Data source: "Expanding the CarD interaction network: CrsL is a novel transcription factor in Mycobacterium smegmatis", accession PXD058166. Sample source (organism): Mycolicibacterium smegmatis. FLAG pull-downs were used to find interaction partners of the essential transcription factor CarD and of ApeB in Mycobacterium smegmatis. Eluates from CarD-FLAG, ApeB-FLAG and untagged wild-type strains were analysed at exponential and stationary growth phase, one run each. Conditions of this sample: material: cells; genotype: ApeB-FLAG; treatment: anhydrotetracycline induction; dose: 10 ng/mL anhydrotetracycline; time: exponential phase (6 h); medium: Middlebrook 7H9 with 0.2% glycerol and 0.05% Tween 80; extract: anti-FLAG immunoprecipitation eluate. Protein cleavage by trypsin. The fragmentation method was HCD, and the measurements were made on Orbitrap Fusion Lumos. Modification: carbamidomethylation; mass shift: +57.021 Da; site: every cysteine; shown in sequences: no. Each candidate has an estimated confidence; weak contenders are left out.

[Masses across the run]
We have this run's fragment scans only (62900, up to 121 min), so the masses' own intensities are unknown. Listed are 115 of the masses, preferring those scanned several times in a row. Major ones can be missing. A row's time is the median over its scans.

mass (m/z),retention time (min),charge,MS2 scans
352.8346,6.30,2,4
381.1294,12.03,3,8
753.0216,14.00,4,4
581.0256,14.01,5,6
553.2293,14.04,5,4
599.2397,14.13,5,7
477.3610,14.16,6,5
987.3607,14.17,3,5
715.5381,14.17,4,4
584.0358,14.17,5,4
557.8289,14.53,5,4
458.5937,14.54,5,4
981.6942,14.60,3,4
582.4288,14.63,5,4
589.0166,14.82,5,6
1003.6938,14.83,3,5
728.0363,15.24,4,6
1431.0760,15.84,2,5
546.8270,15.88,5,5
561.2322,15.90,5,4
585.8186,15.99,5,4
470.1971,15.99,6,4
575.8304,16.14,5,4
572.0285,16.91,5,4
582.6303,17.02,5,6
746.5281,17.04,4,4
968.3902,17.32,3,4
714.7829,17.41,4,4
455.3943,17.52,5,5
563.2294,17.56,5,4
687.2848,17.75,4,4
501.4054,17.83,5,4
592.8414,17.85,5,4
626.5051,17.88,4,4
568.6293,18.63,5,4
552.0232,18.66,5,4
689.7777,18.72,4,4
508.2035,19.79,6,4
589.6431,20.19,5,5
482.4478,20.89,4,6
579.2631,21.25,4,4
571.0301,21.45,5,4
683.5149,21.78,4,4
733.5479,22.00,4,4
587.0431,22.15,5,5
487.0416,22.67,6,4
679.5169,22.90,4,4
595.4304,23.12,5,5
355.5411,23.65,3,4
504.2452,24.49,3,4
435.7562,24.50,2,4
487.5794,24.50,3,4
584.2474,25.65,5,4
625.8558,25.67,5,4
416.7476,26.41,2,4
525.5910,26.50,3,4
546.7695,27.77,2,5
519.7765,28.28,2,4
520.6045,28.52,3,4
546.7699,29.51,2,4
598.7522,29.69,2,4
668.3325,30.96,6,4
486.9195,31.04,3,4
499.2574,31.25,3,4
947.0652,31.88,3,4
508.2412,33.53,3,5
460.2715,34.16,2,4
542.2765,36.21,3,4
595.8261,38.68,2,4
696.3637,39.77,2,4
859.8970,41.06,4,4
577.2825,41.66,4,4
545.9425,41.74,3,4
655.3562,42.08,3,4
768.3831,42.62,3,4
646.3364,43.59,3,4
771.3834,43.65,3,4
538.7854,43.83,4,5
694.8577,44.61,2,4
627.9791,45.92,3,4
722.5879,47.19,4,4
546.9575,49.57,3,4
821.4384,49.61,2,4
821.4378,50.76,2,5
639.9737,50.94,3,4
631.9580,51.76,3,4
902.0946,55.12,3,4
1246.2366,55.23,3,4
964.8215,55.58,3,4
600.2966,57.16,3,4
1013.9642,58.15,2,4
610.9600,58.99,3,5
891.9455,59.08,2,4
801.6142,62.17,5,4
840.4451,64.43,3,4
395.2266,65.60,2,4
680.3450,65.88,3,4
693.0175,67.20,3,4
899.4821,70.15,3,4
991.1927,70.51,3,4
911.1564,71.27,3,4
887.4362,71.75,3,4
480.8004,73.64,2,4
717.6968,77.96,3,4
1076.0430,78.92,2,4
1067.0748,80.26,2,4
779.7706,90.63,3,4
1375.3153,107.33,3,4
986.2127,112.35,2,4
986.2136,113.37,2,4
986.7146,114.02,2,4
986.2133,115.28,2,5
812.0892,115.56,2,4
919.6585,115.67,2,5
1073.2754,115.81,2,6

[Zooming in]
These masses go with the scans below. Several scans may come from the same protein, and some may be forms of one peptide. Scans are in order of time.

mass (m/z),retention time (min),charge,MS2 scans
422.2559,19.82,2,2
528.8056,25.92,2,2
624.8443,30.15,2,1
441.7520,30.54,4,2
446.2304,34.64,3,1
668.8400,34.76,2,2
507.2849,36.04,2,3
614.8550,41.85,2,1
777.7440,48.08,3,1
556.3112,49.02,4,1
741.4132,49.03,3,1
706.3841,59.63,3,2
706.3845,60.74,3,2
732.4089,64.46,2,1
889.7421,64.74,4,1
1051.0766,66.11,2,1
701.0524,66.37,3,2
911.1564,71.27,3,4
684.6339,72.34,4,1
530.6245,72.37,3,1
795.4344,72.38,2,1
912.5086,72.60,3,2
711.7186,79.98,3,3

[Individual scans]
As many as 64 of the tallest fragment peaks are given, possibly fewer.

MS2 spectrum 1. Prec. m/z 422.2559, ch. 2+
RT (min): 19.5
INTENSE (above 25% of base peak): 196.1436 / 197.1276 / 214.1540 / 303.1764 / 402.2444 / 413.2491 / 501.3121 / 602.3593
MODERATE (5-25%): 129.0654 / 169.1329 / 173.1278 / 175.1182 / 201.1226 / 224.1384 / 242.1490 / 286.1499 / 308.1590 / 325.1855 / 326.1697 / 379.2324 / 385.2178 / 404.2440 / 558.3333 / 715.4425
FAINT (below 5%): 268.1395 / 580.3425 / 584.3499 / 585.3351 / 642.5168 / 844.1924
Peaks accounted for: internal GA (129.0654), internal TV-CO (173.1278), y1 (175.1182), internal TV (201.1226), a2 (214.1540), b2-H2O (224.1384), b2 (242.1490), y3-NH3 (286.1499), y3 (303.1764), b3-H2O (325.1855), b3-NH3 (326.1697), y4-NH3 (385.2178), y4 (402.2444), parent-H2O++ (413.2491), y5 (501.3121), b6-H2O (580.3425), y6-H2O (584.3499), y6-NH3 (585.3351), y6 (602.3593), y7 (715.4425)
Interpretation: QITVVGAR
Confidence: very high, 99%

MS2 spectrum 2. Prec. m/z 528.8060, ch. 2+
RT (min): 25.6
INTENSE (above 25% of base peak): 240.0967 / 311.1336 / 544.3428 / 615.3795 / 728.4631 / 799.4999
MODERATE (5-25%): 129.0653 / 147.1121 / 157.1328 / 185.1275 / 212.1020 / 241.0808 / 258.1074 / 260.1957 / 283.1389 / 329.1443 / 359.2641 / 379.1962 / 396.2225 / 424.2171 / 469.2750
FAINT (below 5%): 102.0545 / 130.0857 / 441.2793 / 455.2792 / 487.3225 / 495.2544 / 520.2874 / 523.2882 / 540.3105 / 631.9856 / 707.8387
Peaks accounted for: a1 (102.0545), internal AG (129.0653), y1-NH3 (130.0857), y1 (147.1121), internal AI-CO (157.1328), internal AI (185.1275), b2-H2O (240.0967), b2-NH3 (241.0808), b2 (258.1074), y2 (260.1957), b3-H2O (311.1336), b3 (329.1443), y3 (359.2641), b4-H2O (424.2171), y4 (487.3225), b5-H2O (495.2544), parent-NH3++ (520.2874), y5 (544.3428), y6 (615.3795), y7 (728.4631), y8 (799.4999)
Interpretation: EQAIAGQVLK
Confidence: very high, 99%

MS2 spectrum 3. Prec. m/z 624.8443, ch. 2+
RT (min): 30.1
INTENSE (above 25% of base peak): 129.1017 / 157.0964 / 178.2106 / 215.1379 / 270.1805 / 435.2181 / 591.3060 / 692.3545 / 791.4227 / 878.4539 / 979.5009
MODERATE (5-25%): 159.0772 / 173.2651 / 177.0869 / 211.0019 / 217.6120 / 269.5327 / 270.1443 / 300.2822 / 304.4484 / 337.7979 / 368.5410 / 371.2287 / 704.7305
Peaks accounted for: a2 (129.1017), b2 (157.0964), internal TG (159.0772), internal LT (215.1379), b3 (270.1805), b4 (371.2287), y5 (435.2181), y7 (591.3060), y8 (692.3545), y9 (791.4227), y10 (878.4539), y11 (979.5009)
Interpretation: GVLTSVTGVSGSGK
Confidence: very high, 99%

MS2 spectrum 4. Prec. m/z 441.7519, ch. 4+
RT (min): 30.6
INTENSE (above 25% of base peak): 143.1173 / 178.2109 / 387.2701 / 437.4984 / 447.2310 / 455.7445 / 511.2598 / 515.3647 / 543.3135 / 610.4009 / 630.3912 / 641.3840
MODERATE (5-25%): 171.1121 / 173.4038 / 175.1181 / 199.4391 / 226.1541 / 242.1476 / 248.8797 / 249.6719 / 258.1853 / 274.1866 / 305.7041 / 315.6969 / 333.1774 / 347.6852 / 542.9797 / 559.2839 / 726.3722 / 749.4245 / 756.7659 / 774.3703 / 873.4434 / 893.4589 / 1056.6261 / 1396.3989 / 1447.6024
Peaks accounted for: internal GL-CO (143.1173), internal GL (171.1121), y1 (175.1181), internal QL (242.1476), y4-NH3++ (249.6719), y4++ (258.1853), y2 (274.1866), y5++ (315.6969), b6++ (333.1774), y3 (387.2701), parent-NH3++++ (437.4984), b8++ (447.2310), b9++ (511.2598), y4 (515.3647), y14+++ (542.9797), y14+++ iso1 (543.3135), b10-NH3++ (559.2839), y5 (630.3912), b8 (893.4589)
Interpretation: HTRVNGLDQLDKLVR
Confidence: very high, 99%

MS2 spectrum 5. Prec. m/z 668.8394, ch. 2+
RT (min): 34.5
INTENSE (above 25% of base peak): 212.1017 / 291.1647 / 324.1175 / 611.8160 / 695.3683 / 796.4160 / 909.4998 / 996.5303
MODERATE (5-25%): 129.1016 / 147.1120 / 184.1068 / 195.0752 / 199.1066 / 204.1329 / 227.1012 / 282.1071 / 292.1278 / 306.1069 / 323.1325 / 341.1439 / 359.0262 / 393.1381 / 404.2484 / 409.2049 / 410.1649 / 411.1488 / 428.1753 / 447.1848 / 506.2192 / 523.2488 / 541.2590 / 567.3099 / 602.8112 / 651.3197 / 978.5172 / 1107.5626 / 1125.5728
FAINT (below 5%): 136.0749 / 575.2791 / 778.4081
Peaks accounted for: y1-H2O (129.1016), imm Y (136.0749), y1 (147.1120), a2 (184.1068), b2-NH3 (195.0752), internal PE-CO (199.1066), y2 (204.1329), b2 (212.1017), internal PE (227.1012), y3 (291.1647), internal GAY (292.1278), b3-H2O (323.1325), b3-NH3 (324.1175), b3 (341.1439), y4 (404.2484), b4-H2O (410.1649), b4-NH3 (411.1488), b4 (428.1753), b5-H2O (523.2488), b5 (541.2590), y5 (567.3099), y12-H2O++ (602.8112), y12++ (611.8160), y7 (695.3683), y8-H2O (778.4081), y8 (796.4160), y9 (909.4998), y10-H2O (978.5172), y10 (996.5303), y11-H2O (1107.5626), y11 (1125.5728)
Interpretation: NPESLTGAYLSGK
Confidence: very high, 99%

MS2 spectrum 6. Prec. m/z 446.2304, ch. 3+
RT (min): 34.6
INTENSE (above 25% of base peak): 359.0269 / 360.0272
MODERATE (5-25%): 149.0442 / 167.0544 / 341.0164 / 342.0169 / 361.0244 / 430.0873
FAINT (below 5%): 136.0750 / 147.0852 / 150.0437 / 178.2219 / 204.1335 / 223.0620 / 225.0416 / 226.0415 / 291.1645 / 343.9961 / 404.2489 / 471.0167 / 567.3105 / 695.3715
The same neutral mass as scan 5, in a different charge state and at about the same time. Shared peaks include scan 5's y2, y3, y4, y5 and y7.
Peaks accounted for: imm Y (136.0750), y2 (204.1335), y3 (291.1645), y4 (404.2489), y5 (567.3105), y7 (695.3715)
Interpretation: NPESLTGAYLSGK
Confidence: high, 90%

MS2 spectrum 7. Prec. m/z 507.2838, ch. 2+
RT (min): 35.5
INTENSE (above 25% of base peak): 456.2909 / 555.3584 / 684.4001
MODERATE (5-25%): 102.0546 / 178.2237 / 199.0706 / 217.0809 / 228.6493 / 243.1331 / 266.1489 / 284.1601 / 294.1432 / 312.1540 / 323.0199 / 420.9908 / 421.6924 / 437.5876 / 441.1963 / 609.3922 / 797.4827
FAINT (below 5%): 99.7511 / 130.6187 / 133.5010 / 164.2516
Peaks accounted for: a1 (102.0546), b2-H2O (199.0706), b2 (217.0809), y4++ (228.6493), internal IE (243.1331), b3-H2O (312.1540), b4-H2O (441.1963), y4 (456.2909), y5 (555.3584), y6 (684.4001), y7 (797.4827)
Interpretation: ESIEVPAIR
Confidence: very high, 99%

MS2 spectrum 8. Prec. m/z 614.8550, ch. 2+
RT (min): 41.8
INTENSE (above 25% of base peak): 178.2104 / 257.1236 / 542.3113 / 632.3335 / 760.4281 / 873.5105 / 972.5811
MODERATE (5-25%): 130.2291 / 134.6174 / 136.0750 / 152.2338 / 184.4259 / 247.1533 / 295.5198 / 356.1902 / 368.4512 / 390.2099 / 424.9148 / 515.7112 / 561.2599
Peaks accounted for: b3 (257.1236), b4 (356.1902), y3 (390.2099), y9-NH3++ (542.3113), y5 (632.3335), y6 (760.4281), y7 (873.5105), y8 (972.5811)
Interpretation: AGQVLKEIQSR
Confidence: very high, 99%

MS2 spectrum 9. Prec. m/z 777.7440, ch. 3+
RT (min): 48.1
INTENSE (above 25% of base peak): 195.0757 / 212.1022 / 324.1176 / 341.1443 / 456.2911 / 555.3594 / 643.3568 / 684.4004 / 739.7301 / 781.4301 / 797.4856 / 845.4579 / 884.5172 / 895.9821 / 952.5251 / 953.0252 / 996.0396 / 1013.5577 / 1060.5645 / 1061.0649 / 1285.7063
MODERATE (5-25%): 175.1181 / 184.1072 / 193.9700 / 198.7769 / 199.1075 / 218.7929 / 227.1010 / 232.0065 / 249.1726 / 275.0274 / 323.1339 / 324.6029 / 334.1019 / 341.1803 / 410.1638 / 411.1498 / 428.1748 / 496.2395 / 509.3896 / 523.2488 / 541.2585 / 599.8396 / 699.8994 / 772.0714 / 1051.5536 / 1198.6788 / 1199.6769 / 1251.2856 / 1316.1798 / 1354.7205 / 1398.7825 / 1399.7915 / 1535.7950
Against scan 6, this peptide measures about 994.54 Da heavier. Shifted by that mass: scan 6's y2 to 1198.6788 (y11 here), y3 to 1285.7063 (y12 here), y4 to 1398.7825 (y13 here).
Peaks accounted for: y1 (175.1181), a2 (184.1072), b2-NH3 (195.0757), internal PE-CO (199.1075), b2 (212.1022), internal PE (227.1010), b3-H2O (323.1339), b3-NH3 (324.1176), b3 (341.1443), b4-H2O (410.1638), b4-NH3 (411.1498), b4 (428.1748), y4 (456.2911), b5-H2O (523.2488), b5 (541.2585), y5 (555.3594), y11++ (599.8396), y12++ (643.3568), y6 (684.4004), y13++ (699.8994), y21+++ (739.7301), parent-NH3+++ (772.0714), y14++ (781.4301), y7 (797.4856), y16++ (845.4579), y8 (884.5172), y17++ (895.9821), y18++ (952.5251), y18++ iso1 (953.0252), y19++ (996.0396), y9 (1013.5577), y20-H2O++ (1051.5536), y20++ (1060.5645), y20++ iso1 (1061.0649), y11 (1198.6788), y11 iso1 (1199.6769), y12 (1285.7063), y13 (1398.7825), y13 iso1 (1399.7915)
Interpretation: NPESLTGAYLSGKESIEVPAIR
Confidence: very high, 99%

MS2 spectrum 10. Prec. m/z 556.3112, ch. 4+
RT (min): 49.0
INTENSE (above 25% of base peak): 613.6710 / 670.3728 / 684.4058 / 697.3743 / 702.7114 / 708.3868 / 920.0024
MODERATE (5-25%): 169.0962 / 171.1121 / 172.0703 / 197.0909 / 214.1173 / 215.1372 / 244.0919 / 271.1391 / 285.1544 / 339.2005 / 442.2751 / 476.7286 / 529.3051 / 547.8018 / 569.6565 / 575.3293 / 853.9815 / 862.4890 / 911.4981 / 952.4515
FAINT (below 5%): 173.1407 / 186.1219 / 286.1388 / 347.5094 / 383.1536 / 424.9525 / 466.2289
Peaks accounted for: internal GL (171.1121), internal NG (172.0703), a2 (186.1219), b2-NH3 (197.0909), b2 (214.1173), internal DQ (244.0919), b3 (271.1391), internal NGL (285.1544), internal GLD (286.1388), y4 (442.2751), y5 (529.3051), y15+++ (575.3293), y16+++ (613.6710), y18+++ (670.3728), y12++ (684.4058), y19+++ (708.3868), y15-NH3++ (853.9815), y15++ (862.4890), y16-NH3++ (911.4981), y16++ (920.0024)
Interpretation: VNGLDQLDKLVRVDQSPIGR
Confidence: high, 90%

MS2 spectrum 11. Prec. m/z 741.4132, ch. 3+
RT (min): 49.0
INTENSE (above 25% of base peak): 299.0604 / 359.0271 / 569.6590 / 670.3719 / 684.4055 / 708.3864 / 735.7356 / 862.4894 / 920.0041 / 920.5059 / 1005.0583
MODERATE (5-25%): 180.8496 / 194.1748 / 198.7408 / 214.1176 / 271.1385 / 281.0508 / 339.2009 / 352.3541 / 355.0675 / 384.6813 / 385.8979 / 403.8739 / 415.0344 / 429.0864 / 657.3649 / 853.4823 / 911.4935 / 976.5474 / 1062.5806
The same neutral mass as scan 10, in a different charge state and at about the same time. Shared peaks include scan 10's b2, b3, y12++, y15++, y16++, y18+++ and y19+++.
Peaks accounted for: b2 (214.1176), b3 (271.1385), y6 (657.3649), y18+++ (670.3719), y12++ (684.4055), y19+++ (708.3864), parent-NH3+++ (735.7356), y15-H2O++ (853.4823), y15++ (862.4894), y16-NH3++ (911.4935), y16++ (920.0041), y16++ iso1 (920.5059), y17++ (976.5474), y18++ (1005.0583)
Interpretation: VNGLDQLDKLVRVDQSPIGR
Confidence: high, 90%

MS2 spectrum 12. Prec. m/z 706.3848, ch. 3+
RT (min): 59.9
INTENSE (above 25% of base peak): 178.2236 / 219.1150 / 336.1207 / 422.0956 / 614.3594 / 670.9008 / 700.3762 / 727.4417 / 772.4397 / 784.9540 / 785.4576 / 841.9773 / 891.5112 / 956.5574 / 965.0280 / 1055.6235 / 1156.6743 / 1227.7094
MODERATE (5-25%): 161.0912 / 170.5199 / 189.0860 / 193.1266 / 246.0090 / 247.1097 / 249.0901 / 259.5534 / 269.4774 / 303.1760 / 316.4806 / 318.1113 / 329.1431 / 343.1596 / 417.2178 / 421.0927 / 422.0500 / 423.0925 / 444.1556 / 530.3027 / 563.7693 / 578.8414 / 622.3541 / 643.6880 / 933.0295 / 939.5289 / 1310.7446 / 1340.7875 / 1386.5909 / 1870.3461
Peaks accounted for: a2 (161.0912), b2 (189.0860), internal M[Oxidation]V-CO (219.1150), internal M[Oxidation]V (247.1097), internal TM[Oxidation] (249.0901), y3 (303.1760), b3-H2O (318.1113), internal VND (329.1431), b3 (336.1207), internal NDI (343.1596), y4 (417.2178), y5 (530.3027), y11++ (578.8414), y12++ (614.3594), y18+++ (643.6880), y13++ (670.9008), parent-H2O+++ (700.3762), y14++ (727.4417), y7 (772.4397), y15++ (784.9540), y15++ iso1 (785.4576), y16++ (841.9773), y17++ (891.5112), y18-CH4SO++ (933.0295), y9-NH3 (939.5289), y9 (956.5574), y18++ (965.0280), y10 (1055.6235), y11 (1156.6743), y12 (1227.7094), y13 (1340.7875)
Interpretation: STM[Oxidation]VNDILATVLANKLNGAR
Confidence: very high, 99%

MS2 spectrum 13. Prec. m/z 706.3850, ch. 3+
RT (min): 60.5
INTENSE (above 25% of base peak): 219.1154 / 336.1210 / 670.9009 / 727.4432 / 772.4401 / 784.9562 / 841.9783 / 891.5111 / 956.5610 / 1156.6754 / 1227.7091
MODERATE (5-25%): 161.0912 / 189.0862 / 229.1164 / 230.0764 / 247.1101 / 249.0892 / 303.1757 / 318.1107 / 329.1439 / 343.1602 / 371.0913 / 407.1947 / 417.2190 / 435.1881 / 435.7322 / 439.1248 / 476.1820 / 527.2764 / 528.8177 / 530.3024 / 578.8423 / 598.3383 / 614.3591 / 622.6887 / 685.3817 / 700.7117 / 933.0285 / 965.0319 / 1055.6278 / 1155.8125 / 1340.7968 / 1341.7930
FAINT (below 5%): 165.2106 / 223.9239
Same precursor as scan 12. Recurring here: that scan's y12++, y13, y13++, y14++, y15++, y16++, y17++ and y18++.
Peaks accounted for: a2 (161.0912), b2 (189.0862), internal M[Oxidation]V-CO (219.1154), internal DI (229.1164), internal ND (230.0764), internal M[Oxidation]V (247.1101), internal TM[Oxidation] (249.0892), y3 (303.1757), b3-H2O (318.1107), internal VND (329.1439), b3 (336.1210), internal NDI (343.1602), a4 (407.1947), y4 (417.2190), b4 (435.1881), internal M[Oxidation]VND (476.1820), y5 (530.3024), y11++ (578.8423), y12++ (614.3591), y13++ (670.9009), parent-NH3+++ (700.7117), y14++ (727.4432), y7 (772.4401), y15++ (784.9562), y16++ (841.9783), y17++ (891.5111), y18-CH4SO++ (933.0285), y9 (956.5610), y18++ (965.0319), y10 (1055.6278), y11 (1156.6754), y12 (1227.7091), y13 (1340.7968), y13 iso1 (1341.7930)
Interpretation: STM[Oxidation]VNDILATVLANKLNGAR
Confidence: very high, 99%

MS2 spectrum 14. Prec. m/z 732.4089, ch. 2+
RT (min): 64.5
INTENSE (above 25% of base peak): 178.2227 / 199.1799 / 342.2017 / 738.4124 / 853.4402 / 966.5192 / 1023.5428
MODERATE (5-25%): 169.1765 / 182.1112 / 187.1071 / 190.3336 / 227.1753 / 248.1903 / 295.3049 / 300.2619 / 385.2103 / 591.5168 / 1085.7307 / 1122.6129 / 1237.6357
Peaks accounted for: a2 (199.1799), b2 (227.1753), b3 (342.2017), internal LDVG (385.2103), y6 (738.4124), y7 (853.4402), y8 (966.5192), y9 (1023.5428), y10 (1122.6129), y11 (1237.6357)
Interpretation: LLDVGLDYLSLSR
Confidence: very high, 99%

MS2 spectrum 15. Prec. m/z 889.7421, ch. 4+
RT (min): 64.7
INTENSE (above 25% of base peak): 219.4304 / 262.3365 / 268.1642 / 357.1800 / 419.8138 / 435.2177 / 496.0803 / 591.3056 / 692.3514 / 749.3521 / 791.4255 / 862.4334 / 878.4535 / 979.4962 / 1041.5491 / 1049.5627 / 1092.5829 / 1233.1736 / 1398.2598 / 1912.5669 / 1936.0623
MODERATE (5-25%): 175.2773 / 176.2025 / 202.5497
Against scan 3, this peptide measures about 2307.27 Da heavier. Recurring here: scan 3's y5, y7, y8, y9, y10 and y11.
Peaks accounted for: internal PLG (268.1642), y5 (435.2177), y7 (591.3056), y8 (692.3514), y9 (791.4255), y10 (878.4535), y11 (979.4962), b19++ (1049.5627), y12 (1092.5829)
Interpretation: QITVVGARENNLKEIDVAFPLGVLTSVTGVSGSGK
Confidence: low, 60%

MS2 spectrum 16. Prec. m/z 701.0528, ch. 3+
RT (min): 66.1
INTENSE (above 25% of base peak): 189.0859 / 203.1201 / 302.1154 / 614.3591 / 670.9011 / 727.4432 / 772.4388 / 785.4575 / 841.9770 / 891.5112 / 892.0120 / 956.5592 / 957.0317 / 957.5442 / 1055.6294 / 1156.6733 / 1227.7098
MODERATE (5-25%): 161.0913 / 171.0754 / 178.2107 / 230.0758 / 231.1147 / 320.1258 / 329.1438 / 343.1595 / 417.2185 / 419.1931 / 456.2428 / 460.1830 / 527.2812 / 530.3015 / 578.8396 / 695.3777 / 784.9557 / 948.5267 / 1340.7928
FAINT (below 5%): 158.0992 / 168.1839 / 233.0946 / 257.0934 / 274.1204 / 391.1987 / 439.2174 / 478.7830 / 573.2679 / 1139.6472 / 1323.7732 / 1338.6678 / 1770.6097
Against scan 12, the neutral mass is about 16.00 Da lighter. Recurring here: that scan's y12, y12++, y13, y13++, y14++, y15++, y16++ and y17++. Shifted by that mass, divided by the ion's charge: scan 12's b3 to 320.1258, y18++ to 957.0317.
Peaks accounted for: a2 (161.0913), b2-H2O (171.0754), b2 (189.0859), internal MV-CO (203.1201), internal ND (230.0758), internal MV (231.1147), internal TM (233.0946), b3-H2O (302.1154), b3 (320.1258), internal VND (329.1438), internal NDI (343.1595), a4 (391.1987), y4 (417.2185), b4 (419.1931), internal NDIL (456.2428), internal MVND (460.1830), y9++ (478.7830), y5 (530.3015), y11++ (578.8396), y12++ (614.3591), y13++ (670.9011), parent-NH3+++ (695.3777), y14++ (727.4432), y7 (772.4388), y15++ (784.9557), y15++ iso1 (785.4575), y16++ (841.9770), y17++ (891.5112), y17++ iso1 (892.0120), y9 (956.5592), y18++ (957.0317), y10 (1055.6294), y11-NH3 (1139.6472), y11 (1156.6733), y12 (1227.7098), y13-NH3 (1323.7732), y13 (1340.7928)
Interpretation: STMVNDILATVLANKLNGAR
Confidence: very high, 99%

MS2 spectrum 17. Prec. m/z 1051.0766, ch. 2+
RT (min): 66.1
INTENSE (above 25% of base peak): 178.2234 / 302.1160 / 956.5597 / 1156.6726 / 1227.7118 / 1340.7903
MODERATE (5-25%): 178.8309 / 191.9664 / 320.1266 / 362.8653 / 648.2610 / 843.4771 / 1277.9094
The same neutral mass as scan 16, in a different charge state and at about the same time. Recurring here: that scan's b3, y9, y11, y12 and y13.
Peaks accounted for: b3-H2O (302.1160), b3 (320.1266), b6 (648.2610), y8 (843.4771), y9 (956.5597), y11 (1156.6726), y12 (1227.7118), y13 (1340.7903)
Interpretation: STMVNDILATVLANKLNGAR
Confidence: high, 90%

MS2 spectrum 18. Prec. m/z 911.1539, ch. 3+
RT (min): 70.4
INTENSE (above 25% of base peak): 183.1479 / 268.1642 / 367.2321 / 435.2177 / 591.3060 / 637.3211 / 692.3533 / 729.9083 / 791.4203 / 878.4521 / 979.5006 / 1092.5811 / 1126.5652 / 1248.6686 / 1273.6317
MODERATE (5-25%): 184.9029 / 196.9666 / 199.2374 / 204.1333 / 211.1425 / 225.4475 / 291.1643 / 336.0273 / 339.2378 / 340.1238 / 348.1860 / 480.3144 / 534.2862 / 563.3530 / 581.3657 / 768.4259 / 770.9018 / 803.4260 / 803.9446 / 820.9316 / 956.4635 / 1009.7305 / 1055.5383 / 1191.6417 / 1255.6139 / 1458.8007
Compared with scan 3, the neutral mass is about 1482.77 Da heavier. Recurring here: scan 3's y5, y7, y8, y9, y10 and y11.
Peaks accounted for: internal PL-CO (183.1479), y2 (204.1333), internal PL (211.1425), internal PLG (268.1642), y3 (291.1643), b3-H2O (340.1238), y4 (348.1860), internal PLGV (367.2321), y5 (435.2177), internal PLGVL (480.3144), y6 (534.2862), internal PLGVLT (581.3657), y7 (591.3060), b11++ (637.3211), y8 (692.3533), y16++ (729.9083), b14++ (770.9018), y9 (791.4203), y10 (878.4521), b8 (956.4635), y11 (979.5006), b9 (1055.5383), y12 (1092.5811), b10 (1126.5652), y13 (1191.6417), y14 (1248.6686), b11-H2O (1255.6139), b11 (1273.6317), y16 (1458.8007)
Interpretation: ENNLKEIDVAFPLGVLTSVTGVSGSGK
Confidence: very high, 99%

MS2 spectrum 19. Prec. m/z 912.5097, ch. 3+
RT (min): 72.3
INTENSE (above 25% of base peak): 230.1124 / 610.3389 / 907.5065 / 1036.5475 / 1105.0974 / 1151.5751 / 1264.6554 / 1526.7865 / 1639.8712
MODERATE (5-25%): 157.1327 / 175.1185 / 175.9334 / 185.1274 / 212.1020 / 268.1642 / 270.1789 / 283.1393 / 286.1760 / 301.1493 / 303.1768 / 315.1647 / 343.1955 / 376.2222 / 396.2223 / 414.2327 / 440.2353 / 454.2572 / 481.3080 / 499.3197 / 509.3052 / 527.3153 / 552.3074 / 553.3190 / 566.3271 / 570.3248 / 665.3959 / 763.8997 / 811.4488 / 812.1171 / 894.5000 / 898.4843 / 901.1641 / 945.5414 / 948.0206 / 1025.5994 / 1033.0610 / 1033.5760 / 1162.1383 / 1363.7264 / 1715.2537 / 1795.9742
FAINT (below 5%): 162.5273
Peaks accounted for: a2 (157.1327), y1 (175.1185), b2 (185.1274), internal TQ-H2O (212.1020), internal TQ (230.1124), b3-H2O (268.1642), internal GLV (270.1789), internal ATQ-H2O (283.1393), b3 (286.1760), internal ATQ (301.1493), y2 (303.1768), internal IGSG (315.1647), internal TQI (343.1955), internal VLY (376.2222), b4-H2O (396.2223), b4 (414.2327), y3 (440.2353), y8++ (454.2572), a5 (499.3197), b5-H2O (509.3052), b5 (527.3153), y4 (553.3190), b6-H2O (566.3271), y5 (610.3389), y13++ (763.8997), y16++ (898.4843), y8 (907.5065), y17++ (948.0206), y19++ (1033.0610), y9 (1036.5475), y21++ (1105.0974), y10 (1151.5751), y11 (1264.6554), y12 (1363.7264), y13 (1526.7865), y14 (1639.8712), y16 (1795.9742)
Interpretation: LATQIGSGLVGVLYVLDEPSIGLHQR
Confidence: very high, 99%

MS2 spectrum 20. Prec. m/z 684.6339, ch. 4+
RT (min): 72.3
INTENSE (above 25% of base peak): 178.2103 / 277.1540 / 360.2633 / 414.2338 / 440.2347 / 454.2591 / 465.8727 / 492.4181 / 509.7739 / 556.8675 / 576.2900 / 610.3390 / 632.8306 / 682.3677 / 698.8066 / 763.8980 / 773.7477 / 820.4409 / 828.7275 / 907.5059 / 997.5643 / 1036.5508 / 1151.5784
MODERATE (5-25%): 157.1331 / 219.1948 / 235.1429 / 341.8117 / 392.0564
The same neutral mass as scan 19, in a different charge state and at about the same time. Recurring here: that scan's b4, y3, y5, y8, y8++, y9, y10 and y13++.
Peaks accounted for: a2 (157.1331), internal LY (277.1540), b4 (414.2338), y3 (440.2347), y8++ (454.2591), y9-H2O++ (509.7739), y10++ (576.2900), y5 (610.3390), y11++ (632.8306), y12++ (682.3677), y13++ (763.8980), y14++ (820.4409), y8 (907.5059), b11 (997.5643), y9 (1036.5508), y10 (1151.5784)
Interpretation: LATQIGSGLVGVLYVLDEPSIGLHQR
Confidence: high, 90%

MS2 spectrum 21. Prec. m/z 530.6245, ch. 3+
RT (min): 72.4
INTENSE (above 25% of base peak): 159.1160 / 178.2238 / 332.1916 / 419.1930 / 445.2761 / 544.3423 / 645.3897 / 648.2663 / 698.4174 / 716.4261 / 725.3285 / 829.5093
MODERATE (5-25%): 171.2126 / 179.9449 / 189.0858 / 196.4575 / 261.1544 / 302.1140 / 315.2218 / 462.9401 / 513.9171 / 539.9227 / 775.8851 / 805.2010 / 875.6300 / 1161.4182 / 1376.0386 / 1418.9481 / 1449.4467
Against scan 16, this peptide measures about 511.28 Da lighter. Recurring here: scan 16's b2 and b4. Shifted by that mass: that scan's y7 to 261.1544 (y2 here), y9 to 445.2761 (y4 here), y10 to 544.3423 (y5 here), y11 to 645.3897 (y6 here), y12 to 716.4261 (y7 here).
Peaks accounted for: b2 (189.0858), y2 (261.1544), b3-H2O (302.1140), y3 (332.1916), b4 (419.1930), y4 (445.2761), y5 (544.3423), y6 (645.3897), b6 (648.2663), y7-H2O (698.4174), y7 (716.4261), y8 (829.5093)
Interpretation: STMVNDILATVLANK
Confidence: very high, 99%

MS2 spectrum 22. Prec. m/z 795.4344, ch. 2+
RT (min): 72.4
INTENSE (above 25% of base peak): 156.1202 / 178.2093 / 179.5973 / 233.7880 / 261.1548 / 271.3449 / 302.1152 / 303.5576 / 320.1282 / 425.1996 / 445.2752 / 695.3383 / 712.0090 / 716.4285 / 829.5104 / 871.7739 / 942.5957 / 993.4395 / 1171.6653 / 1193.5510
The same neutral mass as scan 21, in a different charge state and at about the same time. The peaks in common include that scan's y2, y4, y7 and y8.
Peaks accounted for: y2 (261.1548), b3-H2O (302.1152), b3 (320.1282), y4 (445.2752), y7 (716.4285), y8 (829.5104), y9 (942.5957), y11 (1171.6653)
Interpretation: STMVNDILATVLANK
Confidence: very high, 99%

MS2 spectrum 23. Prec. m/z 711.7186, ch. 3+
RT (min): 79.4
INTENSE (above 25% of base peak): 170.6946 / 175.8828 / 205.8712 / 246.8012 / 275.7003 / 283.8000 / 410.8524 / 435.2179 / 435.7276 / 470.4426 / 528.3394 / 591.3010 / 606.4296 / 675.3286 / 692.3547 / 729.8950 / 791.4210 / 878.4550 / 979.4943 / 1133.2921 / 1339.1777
Relative to scan 18, this peptide measures about 598.31 Da lighter. The peaks in common include scan 18's y5, y7, y8, y9, y10, y11 and y16++. Moved by the same mass: scan 18's b11 to 675.3286 (b6 here).
Peaks accounted for: y5 (435.2179), y7 (591.3010), b6 (675.3286), y8 (692.3547), y16++ (729.8950), y9 (791.4210), y10 (878.4550), y11 (979.4943)
Interpretation: EIDVAFPLGVLTSVTGVSGSGK
Confidence: high, 90%

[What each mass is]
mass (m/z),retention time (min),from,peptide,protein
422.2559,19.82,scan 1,QITVVGAR,uvrA
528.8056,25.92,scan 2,EQAIAGQVLK,uvrA
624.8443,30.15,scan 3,GVLTSVTGVSGSGK,uvrA
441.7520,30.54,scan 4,HTRVNGLDQLDKLVR,uvrA
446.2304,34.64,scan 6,NPESLTGAYLSGK,uvrA
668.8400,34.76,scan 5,NPESLTGAYLSGK,uvrA
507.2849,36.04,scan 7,ESIEVPAIR,uvrA
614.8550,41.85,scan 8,AGQVLKEIQSR,uvrA
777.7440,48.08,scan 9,NPESLTGAYLSGKESIEVPAIR,uvrA
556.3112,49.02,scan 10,VNGLDQLDKLVRVDQSPIGR,uvrA
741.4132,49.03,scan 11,VNGLDQLDKLVRVDQSPIGR,uvrA
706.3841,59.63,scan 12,STM[Oxidation]VNDILATVLANKLNGAR,uvrA
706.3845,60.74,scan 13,STM[Oxidation]VNDILATVLANKLNGAR,uvrA
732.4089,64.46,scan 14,LLDVGLDYLSLSR,uvrA
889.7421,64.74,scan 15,QITVVGARENNLKEIDVAFPLGVLTSVTGVSGSGK (uncertain),"uvrA, if the peptide is right"
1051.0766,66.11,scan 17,STMVNDILATVLANKLNGAR,uvrA
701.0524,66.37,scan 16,STMVNDILATVLANKLNGAR,uvrA
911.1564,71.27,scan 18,ENNLKEIDVAFPLGVLTSVTGVSGSGK,uvrA
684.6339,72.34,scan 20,LATQIGSGLVGVLYVLDEPSIGLHQR,uvrA
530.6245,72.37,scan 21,STMVNDILATVLANK,uvrA
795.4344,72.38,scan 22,STMVNDILATVLANK,uvrA
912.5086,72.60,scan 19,LATQIGSGLVGVLYVLDEPSIGLHQR,uvrA
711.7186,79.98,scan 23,EIDVAFPLGVLTSVTGVSGSGK,uvrA

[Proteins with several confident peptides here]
- Scans 1, 2, 3, 4, 5, 6, 7, 8, 9, 10, 11, 12, 13, 14, 16, 17, 18, 19, 20, 21, 22 and 23: 15 peptides of UvrABC system protein A (uvrA, A0QYW4). These scans cover residues 463-477, 481-493, 508-533, 594-615, 623-677 and 683-705 of its 964 residues. Scan 15 may belong here too.